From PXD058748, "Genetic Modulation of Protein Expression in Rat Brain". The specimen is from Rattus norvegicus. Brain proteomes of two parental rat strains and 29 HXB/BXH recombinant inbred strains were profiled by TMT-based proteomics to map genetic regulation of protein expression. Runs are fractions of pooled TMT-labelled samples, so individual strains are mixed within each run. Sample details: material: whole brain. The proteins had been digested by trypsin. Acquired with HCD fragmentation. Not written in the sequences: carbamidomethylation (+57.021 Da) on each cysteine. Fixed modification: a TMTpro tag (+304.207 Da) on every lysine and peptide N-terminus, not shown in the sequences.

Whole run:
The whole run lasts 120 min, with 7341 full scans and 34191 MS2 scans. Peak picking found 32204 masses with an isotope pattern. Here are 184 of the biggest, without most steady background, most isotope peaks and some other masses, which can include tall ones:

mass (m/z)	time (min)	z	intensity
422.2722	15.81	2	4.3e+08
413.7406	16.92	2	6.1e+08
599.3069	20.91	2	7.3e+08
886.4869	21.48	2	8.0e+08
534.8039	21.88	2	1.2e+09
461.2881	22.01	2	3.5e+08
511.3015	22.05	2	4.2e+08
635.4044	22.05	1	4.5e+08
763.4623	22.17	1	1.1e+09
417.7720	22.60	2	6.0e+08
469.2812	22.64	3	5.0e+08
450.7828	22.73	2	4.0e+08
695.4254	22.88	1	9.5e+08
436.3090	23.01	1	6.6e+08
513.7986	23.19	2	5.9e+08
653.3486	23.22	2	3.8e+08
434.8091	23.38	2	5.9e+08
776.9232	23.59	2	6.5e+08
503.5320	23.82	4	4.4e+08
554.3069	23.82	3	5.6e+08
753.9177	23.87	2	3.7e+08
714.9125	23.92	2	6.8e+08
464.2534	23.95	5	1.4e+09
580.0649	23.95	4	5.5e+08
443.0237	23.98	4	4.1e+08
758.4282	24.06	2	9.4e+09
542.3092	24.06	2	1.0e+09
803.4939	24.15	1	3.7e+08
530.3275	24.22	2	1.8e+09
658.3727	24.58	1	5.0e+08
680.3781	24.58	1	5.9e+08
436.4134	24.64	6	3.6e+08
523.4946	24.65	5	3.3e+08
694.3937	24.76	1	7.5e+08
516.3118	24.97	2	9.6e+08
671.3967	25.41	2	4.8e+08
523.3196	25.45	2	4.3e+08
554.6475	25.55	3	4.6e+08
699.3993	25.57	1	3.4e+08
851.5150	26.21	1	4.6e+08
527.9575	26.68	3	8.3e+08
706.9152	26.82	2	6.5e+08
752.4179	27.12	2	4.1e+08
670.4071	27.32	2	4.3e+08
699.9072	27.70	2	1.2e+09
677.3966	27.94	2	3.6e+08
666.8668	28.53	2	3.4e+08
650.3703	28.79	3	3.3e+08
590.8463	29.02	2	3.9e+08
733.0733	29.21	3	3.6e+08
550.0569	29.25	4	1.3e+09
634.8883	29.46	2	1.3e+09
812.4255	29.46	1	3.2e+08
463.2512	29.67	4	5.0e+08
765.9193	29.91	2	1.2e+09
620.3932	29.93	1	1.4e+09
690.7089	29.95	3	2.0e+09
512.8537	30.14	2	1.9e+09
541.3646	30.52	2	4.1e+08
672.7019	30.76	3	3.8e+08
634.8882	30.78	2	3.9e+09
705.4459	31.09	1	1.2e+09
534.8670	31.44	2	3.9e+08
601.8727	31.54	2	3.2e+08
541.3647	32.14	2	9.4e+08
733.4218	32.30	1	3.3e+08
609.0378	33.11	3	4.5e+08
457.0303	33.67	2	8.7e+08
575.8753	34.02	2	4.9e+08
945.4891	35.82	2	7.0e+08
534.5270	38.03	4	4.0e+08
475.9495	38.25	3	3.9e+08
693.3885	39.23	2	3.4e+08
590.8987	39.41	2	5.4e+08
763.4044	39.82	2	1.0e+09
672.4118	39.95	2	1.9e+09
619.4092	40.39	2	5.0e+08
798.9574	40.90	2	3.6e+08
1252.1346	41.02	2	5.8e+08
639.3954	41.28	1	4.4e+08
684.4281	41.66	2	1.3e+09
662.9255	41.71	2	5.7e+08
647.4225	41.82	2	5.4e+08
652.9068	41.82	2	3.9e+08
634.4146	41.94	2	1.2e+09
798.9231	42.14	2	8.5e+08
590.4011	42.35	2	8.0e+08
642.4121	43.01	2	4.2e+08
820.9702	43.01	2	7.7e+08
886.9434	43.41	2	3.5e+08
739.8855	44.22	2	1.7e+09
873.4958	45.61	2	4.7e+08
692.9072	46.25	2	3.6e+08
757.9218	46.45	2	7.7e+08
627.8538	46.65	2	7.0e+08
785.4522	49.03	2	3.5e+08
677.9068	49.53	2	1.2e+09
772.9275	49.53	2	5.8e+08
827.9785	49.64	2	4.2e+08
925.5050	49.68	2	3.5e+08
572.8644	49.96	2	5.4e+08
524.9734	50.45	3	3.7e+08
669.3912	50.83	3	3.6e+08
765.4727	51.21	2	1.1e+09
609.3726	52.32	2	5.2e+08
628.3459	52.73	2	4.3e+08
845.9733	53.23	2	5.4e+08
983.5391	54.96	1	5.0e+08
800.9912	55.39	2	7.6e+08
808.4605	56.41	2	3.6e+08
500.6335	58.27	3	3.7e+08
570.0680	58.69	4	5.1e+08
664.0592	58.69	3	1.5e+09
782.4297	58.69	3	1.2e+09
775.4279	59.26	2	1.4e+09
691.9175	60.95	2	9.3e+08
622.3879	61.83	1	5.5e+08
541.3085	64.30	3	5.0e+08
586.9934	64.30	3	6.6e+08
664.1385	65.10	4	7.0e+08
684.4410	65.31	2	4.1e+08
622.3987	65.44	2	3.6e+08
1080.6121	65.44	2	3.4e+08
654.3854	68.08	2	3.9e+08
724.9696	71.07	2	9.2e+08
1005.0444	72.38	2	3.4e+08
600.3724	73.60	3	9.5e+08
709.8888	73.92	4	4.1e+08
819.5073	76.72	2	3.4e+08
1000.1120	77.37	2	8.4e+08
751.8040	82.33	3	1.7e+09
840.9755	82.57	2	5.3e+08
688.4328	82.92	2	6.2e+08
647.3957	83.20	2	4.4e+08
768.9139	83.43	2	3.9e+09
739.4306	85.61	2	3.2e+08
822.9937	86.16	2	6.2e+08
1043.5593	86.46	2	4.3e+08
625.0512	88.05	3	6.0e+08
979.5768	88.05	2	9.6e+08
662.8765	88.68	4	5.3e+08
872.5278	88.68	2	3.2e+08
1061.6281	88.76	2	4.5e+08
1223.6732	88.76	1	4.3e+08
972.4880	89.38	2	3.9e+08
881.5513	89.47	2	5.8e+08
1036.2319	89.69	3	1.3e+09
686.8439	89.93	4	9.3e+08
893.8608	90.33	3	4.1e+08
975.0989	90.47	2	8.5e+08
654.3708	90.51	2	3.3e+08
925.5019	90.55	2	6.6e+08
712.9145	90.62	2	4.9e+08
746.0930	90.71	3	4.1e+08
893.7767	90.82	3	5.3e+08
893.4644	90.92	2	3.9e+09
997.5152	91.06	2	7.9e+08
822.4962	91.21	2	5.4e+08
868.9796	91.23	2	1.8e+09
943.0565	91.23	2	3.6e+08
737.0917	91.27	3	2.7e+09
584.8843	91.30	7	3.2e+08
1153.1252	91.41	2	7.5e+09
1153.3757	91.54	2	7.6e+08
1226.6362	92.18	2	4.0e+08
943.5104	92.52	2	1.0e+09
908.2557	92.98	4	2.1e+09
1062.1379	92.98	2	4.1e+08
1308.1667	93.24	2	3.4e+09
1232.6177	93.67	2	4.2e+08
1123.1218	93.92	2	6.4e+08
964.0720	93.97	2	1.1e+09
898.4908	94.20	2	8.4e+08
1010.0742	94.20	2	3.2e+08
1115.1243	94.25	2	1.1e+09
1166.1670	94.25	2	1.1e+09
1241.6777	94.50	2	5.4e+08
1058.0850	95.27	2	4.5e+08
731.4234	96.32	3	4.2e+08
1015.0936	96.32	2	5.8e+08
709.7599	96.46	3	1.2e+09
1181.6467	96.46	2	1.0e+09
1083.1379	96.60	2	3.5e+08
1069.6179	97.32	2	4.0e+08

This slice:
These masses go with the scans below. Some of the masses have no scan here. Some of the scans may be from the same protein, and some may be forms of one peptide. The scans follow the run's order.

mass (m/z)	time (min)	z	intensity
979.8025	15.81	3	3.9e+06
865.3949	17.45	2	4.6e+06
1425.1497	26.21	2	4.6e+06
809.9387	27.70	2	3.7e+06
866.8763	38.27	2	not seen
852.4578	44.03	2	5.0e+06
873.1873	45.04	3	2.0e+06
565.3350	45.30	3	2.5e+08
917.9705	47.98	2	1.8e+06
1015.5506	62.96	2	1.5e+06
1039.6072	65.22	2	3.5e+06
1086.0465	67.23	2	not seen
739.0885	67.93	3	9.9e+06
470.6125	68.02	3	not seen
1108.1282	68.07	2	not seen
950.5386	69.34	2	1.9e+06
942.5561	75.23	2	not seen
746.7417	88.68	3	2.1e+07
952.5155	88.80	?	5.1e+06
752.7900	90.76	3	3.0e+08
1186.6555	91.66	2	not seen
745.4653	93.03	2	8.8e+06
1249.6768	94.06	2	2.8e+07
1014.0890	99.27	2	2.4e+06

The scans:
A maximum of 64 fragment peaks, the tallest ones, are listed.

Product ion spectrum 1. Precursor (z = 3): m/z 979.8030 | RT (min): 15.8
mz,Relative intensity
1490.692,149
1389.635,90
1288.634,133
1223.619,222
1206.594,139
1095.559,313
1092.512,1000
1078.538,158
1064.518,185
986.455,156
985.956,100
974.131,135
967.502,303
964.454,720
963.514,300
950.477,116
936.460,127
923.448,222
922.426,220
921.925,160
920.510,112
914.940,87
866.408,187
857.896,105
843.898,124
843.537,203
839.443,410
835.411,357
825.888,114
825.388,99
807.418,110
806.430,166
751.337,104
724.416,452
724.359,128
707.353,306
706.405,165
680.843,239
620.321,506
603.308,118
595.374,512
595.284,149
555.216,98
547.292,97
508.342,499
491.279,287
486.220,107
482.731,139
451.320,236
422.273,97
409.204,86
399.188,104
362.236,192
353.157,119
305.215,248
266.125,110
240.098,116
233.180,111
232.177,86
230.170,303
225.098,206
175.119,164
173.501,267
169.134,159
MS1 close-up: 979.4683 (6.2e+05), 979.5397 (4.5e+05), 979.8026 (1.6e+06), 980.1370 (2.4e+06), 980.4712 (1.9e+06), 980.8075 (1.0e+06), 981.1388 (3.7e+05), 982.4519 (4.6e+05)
Ranked matches:
  GEESQEQPVSDSHQQQDESGK (confidence 99%)
Matched peaks: 1092.512 [b7]; 964.454 [b6]; 595.374 [y3]; 620.321 [b3]; 508.342 [y2]; 724.416 [y4]; 839.443 [y5]; 835.411 [b5]; 1095.559 [y7]; 707.353 [b4]; 967.502 [y6]; 491.279 [b2]; 305.215 [cleaved tag]; 680.843 [y9 2+]; 451.320 [y1]; 1223.619 [y8]; 923.448 [y14 2+]; 922.426 [b14 2+ 13C]; 225.098 [int. SH]; 362.236 [b1]; 866.408 [y13-NH3 2+]; 1064.518 [a7]; 706.405 [y4-H2O]; 921.925 [b14 2+]; 1078.538 [y7-NH3]; 986.455 [b15 2+ 13C]; 1490.692 [b11]; 1206.594 [y8-NH3]; 974.131 [precursor-NH3 3+]; 1288.634 [b9]; 724.359 [y10 2+]; 936.460 [a6]; 353.157 [int. SHQ]; 603.308 [y8-H2O 2+]; 950.477 [y6-NH3]; 825.888 [y12 2+ 13C]; 266.125 [int. HQ]; 807.418 [a5]; 486.220 [int. PVSDS]; 857.896 [b13 2+]; 399.188 [int. PVSD]; 985.956 [b15 2+]; 825.388 [y12 2+]; 914.940 [y14-NH3 2+]

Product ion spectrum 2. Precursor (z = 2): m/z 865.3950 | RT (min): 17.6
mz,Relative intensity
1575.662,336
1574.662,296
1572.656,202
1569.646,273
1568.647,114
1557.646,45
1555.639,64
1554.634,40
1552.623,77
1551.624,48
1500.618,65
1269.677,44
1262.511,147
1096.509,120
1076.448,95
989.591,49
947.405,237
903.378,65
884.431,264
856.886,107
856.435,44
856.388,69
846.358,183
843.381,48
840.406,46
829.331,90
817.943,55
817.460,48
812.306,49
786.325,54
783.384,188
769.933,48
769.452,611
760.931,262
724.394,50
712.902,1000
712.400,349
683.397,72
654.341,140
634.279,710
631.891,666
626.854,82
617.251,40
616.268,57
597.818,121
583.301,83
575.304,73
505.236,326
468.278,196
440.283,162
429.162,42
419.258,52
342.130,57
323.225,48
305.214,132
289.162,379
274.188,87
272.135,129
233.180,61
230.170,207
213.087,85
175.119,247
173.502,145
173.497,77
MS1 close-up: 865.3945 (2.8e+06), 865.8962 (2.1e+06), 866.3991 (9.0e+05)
Ranked matches:
  YGEETPDESENR (confidence 99%)
Matched peaks: 634.279 [y5]; 289.162 [y2]; 505.236 [y4]; 884.431 [b5]; 175.119 [y1]; 947.405 [y8]; 468.278 [b1]; 783.384 [b4]; 846.358 [y7]; 440.283 [a1]; 1262.511 [y11]; 654.341 [b3]; 305.214 [cleaved tag]; 272.135 [y2-NH3]; 1096.509 [b7]; 856.886 [precursor-NH3 2+]; 1076.448 [y9]; 829.331 [y7-NH3]; 856.388 [precursor-H2O 2+]; 342.130 [int. PDE]; 616.268 [y5-H2O]; 856.435 [a5]; 429.162 [int. PDES]; 617.251 [y5-NH3]

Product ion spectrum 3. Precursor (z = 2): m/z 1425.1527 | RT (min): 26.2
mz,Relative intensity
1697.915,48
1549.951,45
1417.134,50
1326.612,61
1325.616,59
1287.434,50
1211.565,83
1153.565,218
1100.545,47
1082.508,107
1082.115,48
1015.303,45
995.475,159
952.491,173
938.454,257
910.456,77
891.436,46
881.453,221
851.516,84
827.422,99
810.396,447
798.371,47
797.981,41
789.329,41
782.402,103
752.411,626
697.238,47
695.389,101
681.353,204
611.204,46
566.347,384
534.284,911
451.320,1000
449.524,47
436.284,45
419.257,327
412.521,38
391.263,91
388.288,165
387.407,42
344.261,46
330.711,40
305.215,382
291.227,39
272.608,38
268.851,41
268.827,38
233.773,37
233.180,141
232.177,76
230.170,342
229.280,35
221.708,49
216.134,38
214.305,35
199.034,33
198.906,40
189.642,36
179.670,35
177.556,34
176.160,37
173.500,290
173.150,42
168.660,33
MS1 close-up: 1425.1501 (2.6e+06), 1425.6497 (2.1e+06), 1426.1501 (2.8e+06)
Ranked matches:
  NDFEQGSQGQEGDSNAEGEDK (confidence 99%)
Matched peaks: 451.320 [y1]; 534.284 [b2]; 752.411 [y4]; 810.396 [b4]; 566.347 [y2]; 305.215 [cleaved tag]; 419.257 [b1]; 938.454 [b5]; 881.453 [y5]; 1153.565 [y8]; 681.353 [b3]; 952.491 [y6]; 995.475 [b6]; 1082.508 [b7]; 782.402 [a4]; 695.389 [y3]; 391.263 [a1]; 910.456 [a5]; 1326.612 [y10 13C]; 1325.616 [y10]

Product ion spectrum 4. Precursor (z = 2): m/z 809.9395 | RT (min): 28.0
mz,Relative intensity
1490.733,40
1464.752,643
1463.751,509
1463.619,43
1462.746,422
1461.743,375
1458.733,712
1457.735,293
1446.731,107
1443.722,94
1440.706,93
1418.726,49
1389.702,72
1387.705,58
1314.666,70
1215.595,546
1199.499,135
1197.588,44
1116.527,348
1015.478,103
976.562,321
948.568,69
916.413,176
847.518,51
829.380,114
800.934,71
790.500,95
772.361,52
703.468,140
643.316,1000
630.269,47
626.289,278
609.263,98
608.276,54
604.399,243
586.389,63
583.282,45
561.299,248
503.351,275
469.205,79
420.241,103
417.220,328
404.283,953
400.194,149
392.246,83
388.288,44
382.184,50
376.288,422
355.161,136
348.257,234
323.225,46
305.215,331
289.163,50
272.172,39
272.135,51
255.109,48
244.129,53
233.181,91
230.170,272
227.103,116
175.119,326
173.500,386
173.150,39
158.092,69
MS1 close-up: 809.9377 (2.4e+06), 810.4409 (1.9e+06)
Ranked matches:
  VVTVSGEPEQNR (confidence 99%)
Matched peaks: 643.316 [y5]; 404.283 [b1]; 1215.595 [y11]; 376.288 [a1]; 1116.527 [y10]; 305.215 [cleaved tag]; 417.220 [y3]; 175.119 [y1]; 976.562 [b7]; 626.289 [y5-NH3]; 503.351 [b2]; 604.399 [b3]; 916.413 [y8]; 400.194 [y3-NH3]; 703.468 [b4]; 355.161 [int. PEQ]; 227.103 [int. EP]; 829.380 [y7]; 1015.478 [y9]; 790.500 [b5]; 469.205 [int. PEQN]; 800.934 [precursor-H2O 2+]; 158.092 [y1-NH3]; 948.568 [a7]; 586.389 [b3-H2O]; 244.129 [int. VSG]; 772.361 [y6]; 847.518 [b6]; 272.135 [y2-NH3]; 289.163 [y2]; 1197.588 [y11-H2O]

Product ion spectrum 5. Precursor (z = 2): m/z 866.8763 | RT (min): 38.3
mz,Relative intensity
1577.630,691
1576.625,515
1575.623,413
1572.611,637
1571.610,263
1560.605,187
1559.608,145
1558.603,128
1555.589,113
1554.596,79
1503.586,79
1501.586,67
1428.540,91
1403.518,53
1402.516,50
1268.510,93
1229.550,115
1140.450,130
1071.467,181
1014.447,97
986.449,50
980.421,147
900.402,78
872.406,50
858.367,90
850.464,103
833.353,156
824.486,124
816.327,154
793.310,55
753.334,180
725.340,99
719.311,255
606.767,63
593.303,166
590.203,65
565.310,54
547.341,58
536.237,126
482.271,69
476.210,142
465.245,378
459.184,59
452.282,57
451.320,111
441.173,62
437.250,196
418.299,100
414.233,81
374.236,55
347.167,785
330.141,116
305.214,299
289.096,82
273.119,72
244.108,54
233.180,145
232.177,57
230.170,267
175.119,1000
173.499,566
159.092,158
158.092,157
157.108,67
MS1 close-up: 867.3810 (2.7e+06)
Ranked matches:
  CQCFNGWEGDR (confidence 99%)
Matched peaks: 175.119 [y1]; 347.167 [y3]; 465.245 [b1]; 305.214 [cleaved tag]; 719.311 [y6]; 437.250 [a1]; 1071.467 [b6]; 753.334 [b3]; 593.303 [b2]; 159.092 [imm(W)]; 158.092 [y1-NH3]; 833.353 [y7]; 816.327 [y7-NH3]; 980.421 [y8]; 476.210 [y4]; 1140.450 [y9]; 330.141 [y3-NH3]; 725.340 [a3]; 1014.447 [b5]; 1268.510 [y10]; 858.367 [precursor-NH3 2+]; 289.096 [int. QC]; 900.402 [b4]; 273.119 [y2-NH3]; 157.108 [y1-H2O]; 459.184 [y4-NH3]; 244.108 [int. GW]; 565.310 [a2]; 872.406 [a4]; 986.449 [a5]

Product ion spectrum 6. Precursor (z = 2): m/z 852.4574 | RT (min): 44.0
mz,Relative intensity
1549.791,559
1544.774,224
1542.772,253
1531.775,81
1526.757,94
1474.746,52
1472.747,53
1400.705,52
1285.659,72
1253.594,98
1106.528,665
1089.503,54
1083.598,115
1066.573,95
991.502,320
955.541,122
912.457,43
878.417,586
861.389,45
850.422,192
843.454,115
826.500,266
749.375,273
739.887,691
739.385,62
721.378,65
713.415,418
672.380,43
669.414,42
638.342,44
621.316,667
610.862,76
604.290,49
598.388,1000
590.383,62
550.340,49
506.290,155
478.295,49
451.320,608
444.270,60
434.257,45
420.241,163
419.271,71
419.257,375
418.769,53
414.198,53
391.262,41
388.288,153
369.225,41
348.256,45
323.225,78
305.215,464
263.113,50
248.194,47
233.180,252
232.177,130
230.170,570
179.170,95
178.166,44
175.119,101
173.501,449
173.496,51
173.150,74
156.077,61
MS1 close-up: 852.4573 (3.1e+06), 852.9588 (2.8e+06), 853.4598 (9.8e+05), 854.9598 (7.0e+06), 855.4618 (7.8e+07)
Ranked matches:
  NSDQEIDFK (confidence 99%)
Matched peaks: 598.388 [y2]; 621.316 [b3]; 1106.528 [b7]; 451.320 [y1]; 878.417 [b5]; 305.215 [cleaved tag]; 713.415 [y3]; 419.257 [b1]; 991.502 [b6]; 749.375 [b4]; 826.500 [y4]; 850.422 [a5]; 506.290 [b2]; 955.541 [y5]; 843.454 [precursor-H2O 2+]; 1083.598 [y6]; 1253.594 [b8]; 1066.573 [y6-NH3]; 1285.659 [y8]; 721.378 [a4]; 1089.503 [b7-NH3]; 478.295 [a2]; 604.290 [b3-NH3]; 861.389 [b5-NH3]; 391.262 [a1]

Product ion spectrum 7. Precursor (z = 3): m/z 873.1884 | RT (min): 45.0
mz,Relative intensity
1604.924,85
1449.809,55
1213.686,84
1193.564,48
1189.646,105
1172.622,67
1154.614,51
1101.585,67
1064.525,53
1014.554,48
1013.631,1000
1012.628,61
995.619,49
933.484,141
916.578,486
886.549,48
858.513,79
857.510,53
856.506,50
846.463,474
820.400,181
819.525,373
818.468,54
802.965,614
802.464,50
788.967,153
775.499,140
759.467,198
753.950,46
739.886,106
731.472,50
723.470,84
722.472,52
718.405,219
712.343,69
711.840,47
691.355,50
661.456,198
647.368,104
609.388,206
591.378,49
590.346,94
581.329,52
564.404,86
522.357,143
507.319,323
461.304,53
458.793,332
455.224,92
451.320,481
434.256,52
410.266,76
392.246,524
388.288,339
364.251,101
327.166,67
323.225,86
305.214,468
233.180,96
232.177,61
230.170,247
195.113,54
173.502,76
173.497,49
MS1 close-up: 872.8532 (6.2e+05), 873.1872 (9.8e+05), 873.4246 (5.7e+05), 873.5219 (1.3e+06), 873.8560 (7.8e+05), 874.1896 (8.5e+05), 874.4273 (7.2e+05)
Ranked matches:
  SPTGAQPASAKPPPLSAK (confidence 99%)
Matched peaks: 1013.631 [y7]; 802.965 [b11 2+]; 392.246 [b1]; 916.578 [y6]; 451.320 [y1]; 846.463 [b6]; 305.214 [cleaved tag]; 819.525 [y5]; 458.793 [y6 2+]; 507.319 [y7 2+]; 718.405 [b5]; 609.388 [y3]; 759.467 [int. PASAK]; 522.357 [y2]; 647.368 [b4]; 364.251 [a1]; 590.346 [b3]; 455.224 [int. PTGAQ]; 1604.924 [b11]; 723.470 [y8 2+]; 410.266 [y5 2+]; 1101.585 [b9]; 1172.622 [b10]; 327.166 [int. PTGA]; 818.468 [a6]; 195.113 [int. PP]; 461.304 [a2]; 722.472 [y4]; 1154.614 [b10-H2O]; 995.619 [y7-H2O]; 591.378 [y3-H2O]; 886.549 [y12 2+]; 1014.554 [b8]

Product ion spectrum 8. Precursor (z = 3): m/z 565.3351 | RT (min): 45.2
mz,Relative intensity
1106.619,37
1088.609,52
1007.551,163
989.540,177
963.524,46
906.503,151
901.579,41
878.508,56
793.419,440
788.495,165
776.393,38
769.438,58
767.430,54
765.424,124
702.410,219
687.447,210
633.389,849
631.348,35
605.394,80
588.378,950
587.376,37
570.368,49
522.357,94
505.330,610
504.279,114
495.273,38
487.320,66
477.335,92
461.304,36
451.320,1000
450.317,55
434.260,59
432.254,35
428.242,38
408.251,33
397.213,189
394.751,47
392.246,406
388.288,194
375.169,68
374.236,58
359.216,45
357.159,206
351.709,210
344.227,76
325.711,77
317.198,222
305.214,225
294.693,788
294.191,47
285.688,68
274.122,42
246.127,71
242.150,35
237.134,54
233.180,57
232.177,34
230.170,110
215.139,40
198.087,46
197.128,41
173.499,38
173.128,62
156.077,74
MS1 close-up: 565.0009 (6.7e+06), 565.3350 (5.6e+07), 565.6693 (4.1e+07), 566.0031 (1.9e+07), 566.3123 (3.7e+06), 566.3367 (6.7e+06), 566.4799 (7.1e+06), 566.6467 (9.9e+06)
Ranked matches:
  SIQCLTVHK (confidence 99%)
Matched peaks: 451.320 [y1]; 588.378 [y2]; 633.389 [b3]; 294.693 [y2 2+]; 505.330 [b2]; 793.419 [b4]; 392.246 [b1]; 305.214 [cleaved tag]; 687.447 [y3]; 357.159 [int. CLT-H2O]; 989.540 [b6-H2O]; 788.495 [y4]; 1007.551 [b6]; 906.503 [b5]; 765.424 [a4]; 477.335 [a2]; 605.394 [a3]; 344.227 [y3 2+]; 246.127 [int. CL-CO]; 375.169 [int. CLT]; 487.320 [b2-H2O]; 878.508 [a5]; 237.134 [int. VH]; 1088.609 [b7-H2O]; 570.368 [y2-H2O]; 394.751 [y4 2+]; 274.122 [int. CL]; 901.579 [y5]; 197.128 [int. LT-H2O]; 215.139 [int. LT]; 776.393 [b4-NH3]; 1106.619 [b7]; 242.150 [int. IQ]

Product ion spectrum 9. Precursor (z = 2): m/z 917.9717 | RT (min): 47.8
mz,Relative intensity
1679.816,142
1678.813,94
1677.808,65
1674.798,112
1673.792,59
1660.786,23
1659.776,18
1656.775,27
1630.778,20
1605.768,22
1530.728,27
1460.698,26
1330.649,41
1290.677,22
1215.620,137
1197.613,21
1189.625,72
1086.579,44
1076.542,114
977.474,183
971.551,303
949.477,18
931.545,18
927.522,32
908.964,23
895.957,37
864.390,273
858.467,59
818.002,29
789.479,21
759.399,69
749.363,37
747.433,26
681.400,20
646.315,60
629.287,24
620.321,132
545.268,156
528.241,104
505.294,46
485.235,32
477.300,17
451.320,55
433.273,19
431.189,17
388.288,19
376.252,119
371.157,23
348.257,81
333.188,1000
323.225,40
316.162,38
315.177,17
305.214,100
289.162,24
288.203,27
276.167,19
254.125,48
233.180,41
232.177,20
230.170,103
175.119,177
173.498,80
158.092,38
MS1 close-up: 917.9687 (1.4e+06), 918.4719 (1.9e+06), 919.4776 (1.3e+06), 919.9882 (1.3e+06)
Ranked matches:
  AEDEDIVLTPDGTR (confidence 99%)
Matched peaks: 333.188 [y3]; 971.551 [y9]; 864.390 [b5]; 977.474 [b6]; 175.119 [y1]; 545.268 [y5]; 1215.620 [y11]; 620.321 [b3]; 376.252 [b1]; 1076.542 [b7]; 528.241 [y5-NH3]; 305.214 [cleaved tag]; 348.257 [a1]; 1189.625 [b8]; 759.399 [y7]; 646.315 [y6]; 858.467 [y8]; 505.294 [b2]; 1086.579 [y10]; 1330.649 [y12]; 316.162 [y3-NH3]; 158.092 [y1-NH3]; 749.363 [b4]; 629.287 [y6-NH3]; 908.964 [precursor-H2O 2+]; 371.157 [int. TPDG]; 1290.677 [b9]; 1197.613 [y11-H2O]; 276.167 [y2]; 949.477 [a6]; 477.300 [a2]; 315.177 [y3-H2O]; 431.189 [y4-NH3]

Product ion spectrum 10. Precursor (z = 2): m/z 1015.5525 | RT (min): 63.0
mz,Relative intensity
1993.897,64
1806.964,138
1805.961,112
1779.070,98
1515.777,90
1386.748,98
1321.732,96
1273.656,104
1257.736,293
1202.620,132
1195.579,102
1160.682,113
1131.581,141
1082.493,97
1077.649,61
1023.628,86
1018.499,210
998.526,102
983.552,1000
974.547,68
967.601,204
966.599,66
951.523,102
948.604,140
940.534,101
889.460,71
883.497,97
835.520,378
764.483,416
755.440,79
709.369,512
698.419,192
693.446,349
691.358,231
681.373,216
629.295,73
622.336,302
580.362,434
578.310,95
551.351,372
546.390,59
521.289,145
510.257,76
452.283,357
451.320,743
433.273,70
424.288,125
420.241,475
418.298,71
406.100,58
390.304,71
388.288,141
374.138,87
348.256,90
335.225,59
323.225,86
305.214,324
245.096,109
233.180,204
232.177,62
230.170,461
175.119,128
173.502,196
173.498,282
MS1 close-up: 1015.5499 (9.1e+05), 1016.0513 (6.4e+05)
Ranked matches:
  DTTSPM[+15.9949]ELAALEK (confidence 99%)
Matched peaks: 983.552 [precursor-CH4SO 2+]; 451.320 [y1]; 709.369 [b4]; 420.241 [b1]; 580.362 [y2]; 764.483 [y4]; 835.520 [y5]; 693.446 [y3]; 305.214 [cleaved tag]; 622.336 [b3]; 1257.736 [y9-CH4SO]; 691.358 [b4-H2O]; 681.373 [a4]; 1018.499 [b7-CH4SO]; 521.289 [b2]; 1131.581 [b8-CH4SO]; 948.604 [y6]; 1202.620 [b9-CH4SO]; 1160.682 [y8-CH4SO]; 1273.656 [b10-CH4SO]; 1195.579 [b8]; 1386.748 [b11-CH4SO]; 1082.493 [b7]; 1321.732 [y9]; 1515.777 [b12-CH4SO]; 374.138 [int. PM[+15.9949]E]; 629.295 [int. PM[+15.9949]ELAA]; 889.460 [b6-CH4SO]; 1077.649 [y7]

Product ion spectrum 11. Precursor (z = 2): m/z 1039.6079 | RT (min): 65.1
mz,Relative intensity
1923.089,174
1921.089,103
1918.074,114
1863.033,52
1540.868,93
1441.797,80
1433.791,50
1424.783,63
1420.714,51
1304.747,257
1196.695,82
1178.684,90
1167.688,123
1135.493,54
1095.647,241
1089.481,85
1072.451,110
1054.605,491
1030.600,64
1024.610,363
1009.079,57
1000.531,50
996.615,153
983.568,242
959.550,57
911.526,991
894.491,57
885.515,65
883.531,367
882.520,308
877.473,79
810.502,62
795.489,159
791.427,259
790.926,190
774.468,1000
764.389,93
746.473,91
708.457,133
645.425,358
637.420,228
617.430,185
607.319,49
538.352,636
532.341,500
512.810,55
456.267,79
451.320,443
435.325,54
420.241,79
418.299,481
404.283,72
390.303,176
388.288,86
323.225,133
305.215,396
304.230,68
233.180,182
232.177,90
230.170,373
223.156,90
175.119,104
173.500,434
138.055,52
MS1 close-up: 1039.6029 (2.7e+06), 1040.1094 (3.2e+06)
Ranked matches:
  LNLEHIATSSAVSK (confidence 99%)
Matched peaks: 774.468 [b4]; 911.526 [b5]; 538.352 [y2]; 532.341 [b2]; 1054.605 [y8]; 418.299 [b1]; 451.320 [y1]; 305.215 [cleaved tag]; 883.531 [a5]; 1024.610 [b6]; 645.425 [b3]; 882.520 [y6]; 1304.747 [y10]; 983.568 [y7]; 1095.647 [b7]; 637.420 [y3]; 617.430 [a3]; 390.303 [a1]; 795.489 [y5]; 996.615 [a6]; 708.457 [y4]; 1167.688 [y9]; 1540.868 [b12]; 746.473 [a4]; 1178.684 [b8-H2O]; 1196.695 [b8]; 1441.797 [b11]; 1030.600 [precursor-H2O 2+]; 1433.791 [y11]

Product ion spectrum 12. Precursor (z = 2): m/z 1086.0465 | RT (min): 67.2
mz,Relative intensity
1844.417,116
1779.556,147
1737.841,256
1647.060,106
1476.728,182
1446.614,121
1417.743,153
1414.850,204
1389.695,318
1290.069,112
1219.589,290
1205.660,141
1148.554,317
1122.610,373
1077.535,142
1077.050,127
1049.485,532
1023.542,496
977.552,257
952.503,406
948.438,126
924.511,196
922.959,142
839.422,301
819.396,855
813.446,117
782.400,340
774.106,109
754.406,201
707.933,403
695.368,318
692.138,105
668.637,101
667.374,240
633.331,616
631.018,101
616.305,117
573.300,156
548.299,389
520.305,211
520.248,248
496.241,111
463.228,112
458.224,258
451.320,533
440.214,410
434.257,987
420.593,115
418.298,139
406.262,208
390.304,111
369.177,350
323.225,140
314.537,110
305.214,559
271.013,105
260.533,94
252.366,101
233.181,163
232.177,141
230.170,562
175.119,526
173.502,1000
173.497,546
Ranked matches:
  ENFSGLAVTEGELGSGGSR (confidence 99%)
Matched peaks: 434.257 [b1]; 819.396 [y9]; 633.331 [y7]; 305.214 [cleaved tag]; 1049.485 [y11]; 175.119 [y1]; 1023.542 [b7]; 952.503 [b6]; 548.299 [b2]; 1122.610 [b8]; 782.400 [b4]; 695.368 [b3]; 1389.695 [y15]; 1148.554 [y12]; 839.422 [b5]; 1219.589 [y13]; 1737.841 [y18]; 520.248 [y6]; 667.374 [a3]; 520.305 [a2]; 406.262 [a1]; 924.511 [a6]; 1476.728 [y16]; 1077.535 [precursor-NH3 2+]; 1077.050 [precursor-H2O 2+]; 948.438 [y10]; 616.305 [y7-NH3]; 463.228 [y5]
Probably mixed in: SQSFPDVEPQLPQAPAR/2 at m/z 1086.07, with 754.406 [b4]; 977.552 [y9]; 1205.660 [y11]; 1417.743 [y13]

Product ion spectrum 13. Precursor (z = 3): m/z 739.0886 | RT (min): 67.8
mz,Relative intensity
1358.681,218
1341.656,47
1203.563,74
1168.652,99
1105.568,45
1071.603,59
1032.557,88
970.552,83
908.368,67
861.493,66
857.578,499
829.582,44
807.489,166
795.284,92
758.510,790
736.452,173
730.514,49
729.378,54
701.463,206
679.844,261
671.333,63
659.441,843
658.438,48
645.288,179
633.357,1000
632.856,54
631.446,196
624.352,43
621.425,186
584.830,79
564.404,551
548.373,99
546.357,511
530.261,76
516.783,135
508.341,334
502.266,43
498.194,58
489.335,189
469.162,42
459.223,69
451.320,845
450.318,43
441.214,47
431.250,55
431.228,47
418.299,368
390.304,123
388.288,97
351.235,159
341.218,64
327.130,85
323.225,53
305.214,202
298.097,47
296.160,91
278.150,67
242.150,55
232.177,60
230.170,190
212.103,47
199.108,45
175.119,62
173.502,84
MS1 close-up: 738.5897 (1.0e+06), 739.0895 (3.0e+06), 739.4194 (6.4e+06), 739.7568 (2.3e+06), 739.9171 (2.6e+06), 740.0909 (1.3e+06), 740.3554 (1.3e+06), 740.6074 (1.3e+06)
Ranked matches:
  LAGIVVPNDGNCHLK (confidence 99%)
Matched peaks: 451.320 [y1]; 659.441 [b4]; 758.510 [b5]; 564.404 [y2]; 546.357 [b3]; 857.578 [b6]; 418.299 [b1]; 679.844 [y9 2+]; 1358.681 [y9]; 701.463 [y3]; 305.214 [cleaved tag]; 631.446 [a4]; 489.335 [b2]; 351.235 [y3 2+]; 516.783 [y6 2+]; 390.304 [a1]; 1032.557 [y6]; 327.130 [int. PND]; 861.493 [y4]; 341.218 [int. AGIV]; 671.333 [y9-NH3 2+]; 498.194 [int. PNDGN]; 242.150 [int. AGI]; 431.250 [y4 2+]; 729.378 [y10 2+]; 730.514 [a5]; 212.103 [int. PN]; 298.097 [int. CH]; 1341.656 [y9-NH3]; 829.582 [a6]; 469.162 [int. GNCH]

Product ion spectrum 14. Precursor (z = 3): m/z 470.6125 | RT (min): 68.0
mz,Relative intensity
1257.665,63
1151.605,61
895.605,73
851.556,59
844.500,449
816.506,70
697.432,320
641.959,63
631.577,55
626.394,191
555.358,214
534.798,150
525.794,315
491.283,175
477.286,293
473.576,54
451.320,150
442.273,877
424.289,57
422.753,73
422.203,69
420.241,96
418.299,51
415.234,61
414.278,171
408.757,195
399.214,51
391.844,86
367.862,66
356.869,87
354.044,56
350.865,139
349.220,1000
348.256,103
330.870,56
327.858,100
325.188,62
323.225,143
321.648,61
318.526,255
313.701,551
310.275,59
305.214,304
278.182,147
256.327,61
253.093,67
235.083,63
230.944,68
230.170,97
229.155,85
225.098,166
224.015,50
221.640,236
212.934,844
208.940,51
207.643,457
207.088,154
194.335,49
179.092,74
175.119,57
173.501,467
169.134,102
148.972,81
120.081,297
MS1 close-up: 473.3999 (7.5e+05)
Ranked matches:
  HIAAFHSILP (confidence 99%)
Matched peaks: 349.220 [b4 2+]; 442.273 [b1]; 313.701 [b3 2+]; 844.500 [b5]; 697.432 [b4]; 525.794 [b7-H2O 2+]; 305.214 [cleaved tag]; 120.081 [imm(F)]; 221.640 [b1 2+]; 555.358 [b2]; 626.394 [b3]; 491.283 [b6 2+]; 414.278 [a1]; 225.098 [int. HS]; 207.088 [int. HS-H2O]; 534.798 [b7 2+]; 278.182 [b2 2+]; 229.155 [y2]; 422.753 [b5 2+]; 816.506 [a5]

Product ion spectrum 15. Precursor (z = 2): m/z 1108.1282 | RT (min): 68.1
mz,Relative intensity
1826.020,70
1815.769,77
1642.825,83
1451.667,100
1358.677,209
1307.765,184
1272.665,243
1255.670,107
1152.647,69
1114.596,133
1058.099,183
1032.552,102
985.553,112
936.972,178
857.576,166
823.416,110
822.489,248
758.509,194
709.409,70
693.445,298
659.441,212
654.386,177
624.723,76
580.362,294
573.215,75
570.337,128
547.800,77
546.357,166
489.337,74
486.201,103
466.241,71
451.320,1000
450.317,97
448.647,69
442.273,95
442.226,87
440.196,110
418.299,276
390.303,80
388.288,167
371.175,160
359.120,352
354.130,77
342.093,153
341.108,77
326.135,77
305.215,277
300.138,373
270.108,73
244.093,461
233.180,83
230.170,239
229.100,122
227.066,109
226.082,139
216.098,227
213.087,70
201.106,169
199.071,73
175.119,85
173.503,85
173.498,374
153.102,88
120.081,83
Same neutral mass as scan 13, at another charge and at about the same time. Shared peaks include that scan's b2, b3, b4, b5, b6, y1, y6 and y9.
Ranked matches:
  LAGIVVPNDGNCHLK (confidence 99%)
Matched peaks: 451.320 [y1]; 305.215 [cleaved tag]; 418.299 [b1]; 659.441 [b4]; 1358.677 [y9]; 758.509 [b5]; 546.357 [b3]; 857.576 [b6]; 1032.552 [y6]; 390.303 [a1]; 489.337 [b2]

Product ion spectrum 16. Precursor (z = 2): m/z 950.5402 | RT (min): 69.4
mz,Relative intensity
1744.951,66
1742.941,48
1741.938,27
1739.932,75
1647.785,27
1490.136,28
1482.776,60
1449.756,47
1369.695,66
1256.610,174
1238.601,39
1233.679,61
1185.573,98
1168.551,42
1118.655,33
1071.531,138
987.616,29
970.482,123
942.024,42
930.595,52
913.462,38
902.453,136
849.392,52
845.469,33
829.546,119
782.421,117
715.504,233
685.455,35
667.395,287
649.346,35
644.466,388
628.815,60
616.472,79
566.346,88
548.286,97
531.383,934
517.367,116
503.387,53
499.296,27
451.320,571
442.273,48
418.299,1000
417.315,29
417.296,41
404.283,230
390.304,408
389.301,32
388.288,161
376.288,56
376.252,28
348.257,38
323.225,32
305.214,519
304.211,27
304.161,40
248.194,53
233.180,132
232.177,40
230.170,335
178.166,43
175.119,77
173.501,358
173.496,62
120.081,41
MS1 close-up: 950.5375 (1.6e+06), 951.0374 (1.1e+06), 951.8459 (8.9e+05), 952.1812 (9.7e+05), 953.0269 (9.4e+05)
Ranked matches:
  ILIANTGMDTDK (confidence 99%)
Matched peaks: 418.299 [b1]; 531.383 [b2]; 451.320 [y1]; 305.214 [cleaved tag]; 390.304 [a1]; 644.466 [b3]; 667.395 [y3]; 715.504 [b4]; 1256.610 [y9]; 1071.531 [y7]; 970.482 [y6]; 829.546 [b5]; 782.421 [y4]; 1185.573 [y8]; 566.346 [y2]; 616.472 [a3]; 1369.695 [y10]; 1233.679 [b9]; 628.815 [y9 2+]; 1482.776 [y11]; 503.387 [a2]; 930.595 [b6]; 1449.756 [b11]; 942.024 [precursor-NH3 2+]; 1168.551 [y8-NH3]; 1238.601 [y9-H2O]; 913.462 [y5]; 1118.655 [b8]; 987.616 [b7]

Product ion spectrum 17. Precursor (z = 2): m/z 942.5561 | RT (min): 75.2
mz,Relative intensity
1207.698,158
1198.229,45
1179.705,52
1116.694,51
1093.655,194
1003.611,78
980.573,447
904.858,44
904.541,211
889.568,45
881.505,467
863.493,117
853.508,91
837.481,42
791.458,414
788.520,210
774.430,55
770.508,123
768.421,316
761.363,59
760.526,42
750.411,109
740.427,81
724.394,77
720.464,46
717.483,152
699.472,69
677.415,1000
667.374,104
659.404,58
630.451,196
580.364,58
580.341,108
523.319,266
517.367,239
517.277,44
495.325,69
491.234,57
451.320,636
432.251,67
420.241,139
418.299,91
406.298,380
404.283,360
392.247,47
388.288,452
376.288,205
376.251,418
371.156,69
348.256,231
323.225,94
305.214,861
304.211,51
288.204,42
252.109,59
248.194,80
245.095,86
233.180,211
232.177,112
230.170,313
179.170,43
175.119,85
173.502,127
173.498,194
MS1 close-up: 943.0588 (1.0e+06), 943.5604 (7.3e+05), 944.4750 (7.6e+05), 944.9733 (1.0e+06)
Ranked matches:
  AFGSTIVINPEK (confidence 99%)
Matched peaks: 677.415 [y3]; 305.214 [cleaved tag]; 451.320 [y1]; 881.505 [b6]; 980.573 [b7]; 376.251 [b1]; 791.458 [y4]; 768.421 [b5]; 523.319 [b2]; 348.256 [a1]; 904.541 [y5]; 1093.655 [b8]; 1207.698 [b9]; 863.493 [b6-H2O]; 750.411 [b5-H2O]; 580.341 [b3]; 667.374 [b4]; 853.508 [a6]; 740.427 [a5]; 1003.611 [y6]; 495.325 [a2]; 580.364 [y2]; 659.404 [y3-H2O]; 774.430 [y4-NH3]; 1179.705 [a9]; 1116.694 [y7]

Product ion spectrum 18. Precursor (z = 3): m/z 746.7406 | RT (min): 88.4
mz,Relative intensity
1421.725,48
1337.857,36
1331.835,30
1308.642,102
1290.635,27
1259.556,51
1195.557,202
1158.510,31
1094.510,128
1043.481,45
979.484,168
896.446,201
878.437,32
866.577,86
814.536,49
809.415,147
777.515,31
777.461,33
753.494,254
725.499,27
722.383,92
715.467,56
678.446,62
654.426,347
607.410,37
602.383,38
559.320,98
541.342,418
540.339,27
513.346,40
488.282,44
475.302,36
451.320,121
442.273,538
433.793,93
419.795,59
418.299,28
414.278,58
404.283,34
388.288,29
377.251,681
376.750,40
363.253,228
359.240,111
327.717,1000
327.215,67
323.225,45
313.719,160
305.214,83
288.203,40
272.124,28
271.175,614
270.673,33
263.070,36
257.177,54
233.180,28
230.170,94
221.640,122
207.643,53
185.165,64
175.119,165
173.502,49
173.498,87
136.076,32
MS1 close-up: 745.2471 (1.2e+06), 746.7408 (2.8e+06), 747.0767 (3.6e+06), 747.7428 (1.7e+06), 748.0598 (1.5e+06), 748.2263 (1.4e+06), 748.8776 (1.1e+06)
Ranked matches:
  HVLVILTDM[+15.9949]SSYAEALR (confidence 99%)
Matched peaks: 327.717 [b3 2+]; 377.251 [b4 2+]; 271.175 [b2 2+]; 442.273 [b1]; 541.342 [b2]; 654.426 [b3]; 753.494 [b4]; 1195.557 [y11-CH4SO]; 896.446 [y8]; 979.484 [y9-CH4SO]; 175.119 [y1]; 809.415 [y7]; 1094.510 [y10-CH4SO]; 221.640 [b1 2+]; 359.240 [y3]; 1308.642 [y12-CH4SO]; 559.320 [y5]; 433.793 [b5 2+]; 722.383 [y6]; 866.577 [b5]; 305.214 [cleaved tag]; 414.278 [a1]; 1259.556 [y11]; 1421.725 [y13-CH4SO]; 1043.481 [y9]; 488.282 [y4]; 288.203 [y2]; 513.346 [a2]; 263.070 [int. DM[+15.9949]]; 136.076 [imm(Y)]; 878.437 [y8-H2O]; 1158.510 [y10]; 272.124 [int. AEA]; 725.499 [a4]

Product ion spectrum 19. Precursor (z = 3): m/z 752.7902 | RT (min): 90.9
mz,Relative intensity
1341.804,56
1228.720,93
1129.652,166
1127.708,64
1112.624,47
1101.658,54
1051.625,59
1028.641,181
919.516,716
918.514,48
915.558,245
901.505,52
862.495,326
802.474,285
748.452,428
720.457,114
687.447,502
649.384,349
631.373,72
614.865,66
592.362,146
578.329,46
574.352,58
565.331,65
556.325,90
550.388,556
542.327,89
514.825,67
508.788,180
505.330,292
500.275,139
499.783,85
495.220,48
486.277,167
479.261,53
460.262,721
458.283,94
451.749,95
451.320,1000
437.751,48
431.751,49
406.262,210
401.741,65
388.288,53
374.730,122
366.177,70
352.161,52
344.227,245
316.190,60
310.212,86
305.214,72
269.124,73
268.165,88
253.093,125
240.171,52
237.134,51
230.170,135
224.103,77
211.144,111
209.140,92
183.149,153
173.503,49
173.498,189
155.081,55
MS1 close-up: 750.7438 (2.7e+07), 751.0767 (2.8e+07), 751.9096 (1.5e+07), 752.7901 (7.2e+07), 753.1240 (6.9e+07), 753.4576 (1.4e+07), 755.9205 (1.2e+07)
Ranked matches:
  TVSGVNGPLVILDHVK (confidence 99%)
Matched peaks: 451.320 [y1]; 919.516 [b7]; 550.388 [y2]; 687.447 [y3]; 748.452 [b5]; 649.384 [b4]; 862.495 [b6]; 505.330 [b2]; 802.474 [y4]; 915.558 [y5]; 344.227 [y3 2+]; 406.262 [b1]; 1028.641 [y6]; 1129.652 [b9]; 183.149 [int. PL-CO]; 592.362 [b3]; 253.093 [int. DH]; 720.457 [a5]; 211.144 [int. PL]; 458.283 [y5 2+]; 1228.720 [b10]; 209.140 [int. HV-CO]; 268.165 [int. GPL]; 310.212 [int. PLV]; 269.124 [int. NGP]; 631.373 [b4-H2O]; 305.214 [cleaved tag]; 366.177 [int. LDH]; 514.825 [y6 2+]; 401.741 [y4 2+]; 1127.708 [y7]; 574.352 [b3-H2O]; 1341.804 [b11]; 155.081 [int. GP]; 1101.658 [a9]; 479.261 [int. ILDH]; 901.505 [b7-H2O]; 352.161 [int. DHV]; 237.134 [int. HV]; 1112.624 [b9-NH3]

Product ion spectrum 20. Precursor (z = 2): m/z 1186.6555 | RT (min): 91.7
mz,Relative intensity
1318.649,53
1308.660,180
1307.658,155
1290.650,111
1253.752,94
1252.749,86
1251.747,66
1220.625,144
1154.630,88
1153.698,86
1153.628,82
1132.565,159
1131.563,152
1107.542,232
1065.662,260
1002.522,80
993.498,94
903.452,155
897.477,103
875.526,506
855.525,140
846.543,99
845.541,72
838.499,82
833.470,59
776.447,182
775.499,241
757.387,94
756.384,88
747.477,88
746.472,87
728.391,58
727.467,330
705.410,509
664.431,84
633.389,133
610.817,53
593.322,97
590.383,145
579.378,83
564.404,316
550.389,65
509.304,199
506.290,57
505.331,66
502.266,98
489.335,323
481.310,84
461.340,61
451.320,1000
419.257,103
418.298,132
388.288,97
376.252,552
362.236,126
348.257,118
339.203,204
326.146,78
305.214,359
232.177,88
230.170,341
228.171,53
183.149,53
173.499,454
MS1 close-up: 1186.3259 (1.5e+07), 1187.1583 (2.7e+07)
Ranked matches:
  ALTDAGCNLSPLQYIK (confidence 99%)
Matched peaks: 451.320 [y1]; 376.252 [b1]; 705.410 [b4]; 305.214 [cleaved tag]; 727.467 [y3]; 489.335 [b2]; 564.404 [y2]; 1065.662 [y6]; 1107.542 [b8]; 339.203 [int. PLQ]; 776.447 [b5]; 1308.660 [b10 13C]; 1307.658 [b10]; 590.383 [b3]; 1220.625 [b9]; 855.525 [y4]; 633.389 [y8 2+]; 348.257 [a1]; 502.266 [int. PLQY]; 993.498 [b7]; 838.499 [y4-NH3]; 461.340 [a2]; 833.470 [b6]

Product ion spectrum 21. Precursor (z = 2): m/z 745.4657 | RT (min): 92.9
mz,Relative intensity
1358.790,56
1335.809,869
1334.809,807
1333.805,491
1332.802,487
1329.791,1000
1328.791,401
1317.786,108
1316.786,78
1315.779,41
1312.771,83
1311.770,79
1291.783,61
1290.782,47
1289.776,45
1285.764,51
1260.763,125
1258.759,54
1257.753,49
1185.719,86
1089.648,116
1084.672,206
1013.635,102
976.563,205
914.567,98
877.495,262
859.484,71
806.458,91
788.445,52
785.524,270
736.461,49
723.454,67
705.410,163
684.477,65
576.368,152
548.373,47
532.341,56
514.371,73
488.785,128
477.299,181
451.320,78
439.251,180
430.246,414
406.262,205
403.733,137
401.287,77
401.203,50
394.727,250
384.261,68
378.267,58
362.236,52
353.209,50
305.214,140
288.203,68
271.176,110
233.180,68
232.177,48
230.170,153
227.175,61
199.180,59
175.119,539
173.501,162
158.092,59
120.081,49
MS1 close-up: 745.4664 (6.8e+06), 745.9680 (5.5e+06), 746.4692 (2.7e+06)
Ranked matches:
  TAVETAVLLLR (confidence 99%)
Matched peaks: 175.119 [y1]; 785.524 [y7]; 877.495 [b6]; 1084.672 [y10]; 976.563 [b7]; 406.262 [b1]; 477.299 [b2]; 705.410 [b4]; 576.368 [b3]; 305.214 [cleaved tag]; 1089.648 [b8]; 271.176 [y2-NH3]; 1013.635 [y9]; 914.567 [y8]; 806.458 [b5]; 401.287 [y3]; 514.371 [y4]; 859.484 [b6-H2O]; 384.261 [y3-NH3]; 288.203 [y2]; 684.477 [y6]; 158.092 [y1-NH3]; 378.267 [a1]; 788.445 [b5-H2O]; 401.203 [int. AVET]; 736.461 [precursor-H2O 2+]; 548.373 [a3]

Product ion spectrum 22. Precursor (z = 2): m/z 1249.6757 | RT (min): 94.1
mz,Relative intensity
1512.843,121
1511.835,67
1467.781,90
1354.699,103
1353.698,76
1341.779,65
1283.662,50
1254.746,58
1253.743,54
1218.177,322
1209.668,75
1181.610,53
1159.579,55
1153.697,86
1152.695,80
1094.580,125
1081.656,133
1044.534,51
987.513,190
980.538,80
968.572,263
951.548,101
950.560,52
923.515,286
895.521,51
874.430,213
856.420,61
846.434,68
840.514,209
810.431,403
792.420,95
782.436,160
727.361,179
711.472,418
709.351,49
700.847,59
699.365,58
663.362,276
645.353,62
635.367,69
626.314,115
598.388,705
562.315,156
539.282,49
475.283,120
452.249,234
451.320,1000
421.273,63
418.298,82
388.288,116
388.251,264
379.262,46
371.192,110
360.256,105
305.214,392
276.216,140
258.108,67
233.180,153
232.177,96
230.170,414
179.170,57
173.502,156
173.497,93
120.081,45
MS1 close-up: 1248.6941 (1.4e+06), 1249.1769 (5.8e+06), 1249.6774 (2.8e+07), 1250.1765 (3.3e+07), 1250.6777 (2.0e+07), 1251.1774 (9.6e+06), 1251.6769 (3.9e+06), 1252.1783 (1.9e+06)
Ranked matches:
  M[+15.9949]SSTFIGNSTAIQELFK (confidence 99%)
Matched peaks: 451.320 [y1]; 598.388 [y2]; 711.472 [y3]; 810.431 [b5-CH4SO]; 305.214 [cleaved tag]; 923.515 [b6-CH4SO]; 663.362 [b4-CH4SO]; 968.572 [y5]; 452.249 [b1]; 874.430 [b5]; 840.514 [y4]; 987.513 [b6]; 727.361 [b4]; 562.315 [b3-CH4SO]; 1081.656 [y6]; 1094.580 [b8-CH4SO]; 1512.843 [y11 13C]; 475.283 [b2-CH4SO]; 626.314 [b3]; 371.192 [int. IQE]; 1354.699 [b11-CH4SO 13C]; 951.548 [y5-NH3]; 1153.697 [y7 13C]; 1152.695 [y7]; 980.538 [y15 2+]; 1353.698 [b11-CH4SO]; 846.434 [a5]; 258.108 [int. QE]; 1511.835 [y11]; 856.420 [b5-H2O]; 699.365 [a4]; 1254.746 [y8 13C]; 1253.743 [y8]; 1181.610 [b9-CH4SO]; 950.560 [y5-H2O]; 1044.534 [b7]; 709.351 [b4-H2O]; 539.282 [b2]; 120.081 [imm(F)]

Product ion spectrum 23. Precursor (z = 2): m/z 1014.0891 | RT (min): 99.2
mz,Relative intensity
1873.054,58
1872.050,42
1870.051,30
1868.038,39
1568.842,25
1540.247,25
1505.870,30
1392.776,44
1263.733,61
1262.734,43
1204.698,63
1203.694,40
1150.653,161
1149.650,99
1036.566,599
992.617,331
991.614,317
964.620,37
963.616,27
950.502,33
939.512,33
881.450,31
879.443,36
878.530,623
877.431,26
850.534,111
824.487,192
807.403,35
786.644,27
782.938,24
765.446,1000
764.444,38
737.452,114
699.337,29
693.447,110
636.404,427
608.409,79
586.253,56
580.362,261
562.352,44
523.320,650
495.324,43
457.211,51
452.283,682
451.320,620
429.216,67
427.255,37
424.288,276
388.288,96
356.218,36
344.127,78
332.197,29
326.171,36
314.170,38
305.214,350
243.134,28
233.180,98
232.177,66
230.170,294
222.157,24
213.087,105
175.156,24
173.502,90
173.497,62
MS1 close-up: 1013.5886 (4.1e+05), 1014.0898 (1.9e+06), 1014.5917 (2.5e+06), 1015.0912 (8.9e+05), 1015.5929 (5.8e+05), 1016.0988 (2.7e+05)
Ranked matches:
  FALEILPDMLEK (confidence 99%)
Matched peaks: 765.446 [b4]; 452.283 [b1]; 523.320 [b2]; 878.530 [b5]; 451.320 [y1]; 1036.566 [y6]; 636.404 [b3]; 305.214 [cleaved tag]; 992.617 [b6 13C]; 991.614 [b6]; 424.288 [a1]; 580.362 [y2]; 824.487 [y4]; 737.452 [a4]; 850.534 [a5]; 693.447 [y3]; 213.087 [int. PD]; 1149.650 [y7]; 608.409 [a3]; 344.127 [int. PDM]; 1263.733 [y8 13C]; 586.253 [int. PDMLE]; 457.211 [int. LPDM]; 562.352 [y2-H2O]; 495.324 [a2]; 1262.734 [y8]; 1203.694 [b8]; 314.170 [int. ALE]; 427.255 [int. ALEI]; 326.171 [int. LPD]; 356.218 [int. LEI]; 939.512 [y5]; 243.134 [int. LE]; 963.616 [a6]

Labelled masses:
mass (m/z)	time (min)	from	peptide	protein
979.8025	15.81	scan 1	GEESQEQPVSDSHQQQDESGK	Sparcl1
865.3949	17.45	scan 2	YGEETPDESENR	Sparcl1
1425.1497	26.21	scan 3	NDFEQGSQGQEGDSNAEGEDK	Sparcl1
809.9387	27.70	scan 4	VVTVSGEPEQNR	Nova1
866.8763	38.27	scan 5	CQCFNGWEGDR	Itgb8
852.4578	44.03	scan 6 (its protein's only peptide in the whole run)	NSDQEIDFK	S100a5 (rests on one peptide)
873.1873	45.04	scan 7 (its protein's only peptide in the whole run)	SPTGAQPASAKPPPLSAK	Irf2bp2 (rests on one peptide)
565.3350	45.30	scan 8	SIQCLTVHK	Wdr1
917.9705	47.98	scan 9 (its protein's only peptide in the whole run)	AEDEDIVLTPDGTR	Pard3 (rests on one peptide)
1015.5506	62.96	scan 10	DTTSPM[+15.9949]ELAALEK	Pacs1
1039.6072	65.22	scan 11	LNLEHIATSSAVSK	Vps35
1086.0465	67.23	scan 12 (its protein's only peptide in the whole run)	ENFSGLAVTEGELGSGGSR	Ttbk2 (rests on one peptide)
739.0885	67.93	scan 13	LAGIVVPNDGNCHLK	Itgb8
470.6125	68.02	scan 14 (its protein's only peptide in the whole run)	HIAAFHSILP	Sco2 (rests on one peptide)
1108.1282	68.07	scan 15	LAGIVVPNDGNCHLK	Itgb8
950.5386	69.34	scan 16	ILIANTGMDTDK	Cct2
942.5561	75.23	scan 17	AFGSTIVINPEK	Cul4b
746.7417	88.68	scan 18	HVLVILTDM[+15.9949]SSYAEALR	Atp6v1b2
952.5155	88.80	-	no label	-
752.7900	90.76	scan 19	TVSGVNGPLVILDHVK	Atp6v1b2
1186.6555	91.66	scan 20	ALTDAGCNLSPLQYIK	Scfd1
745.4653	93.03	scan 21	TAVETAVLLLR	Cct3
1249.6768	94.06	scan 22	M[+15.9949]SSTFIGNSTAIQELFK	Tubb3
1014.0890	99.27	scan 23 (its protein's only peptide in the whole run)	FALEILPDMLEK	Il1rapl1 (rests on one peptide)

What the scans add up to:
- Scans 1, 2 and 3: 3 peptides of SPARC-like protein 1 (Sparcl1, P24054). These scans cover residues 148-168, 246-266 and 358-369 of its 634 residues.
- Scans 5, 13 and 15: 2 peptides of Integrin beta (Itgb8, A0ABK0L719). These scans cover residues 296-310 and 571-581 of its 825 residues.
- Scans 18 and 19: 2 peptides of V-type proton ATPase subunit B, brain isoform (Atp6v1b2, P62815). These scans cover residues 49-64 and 292-308 of its 511 residues.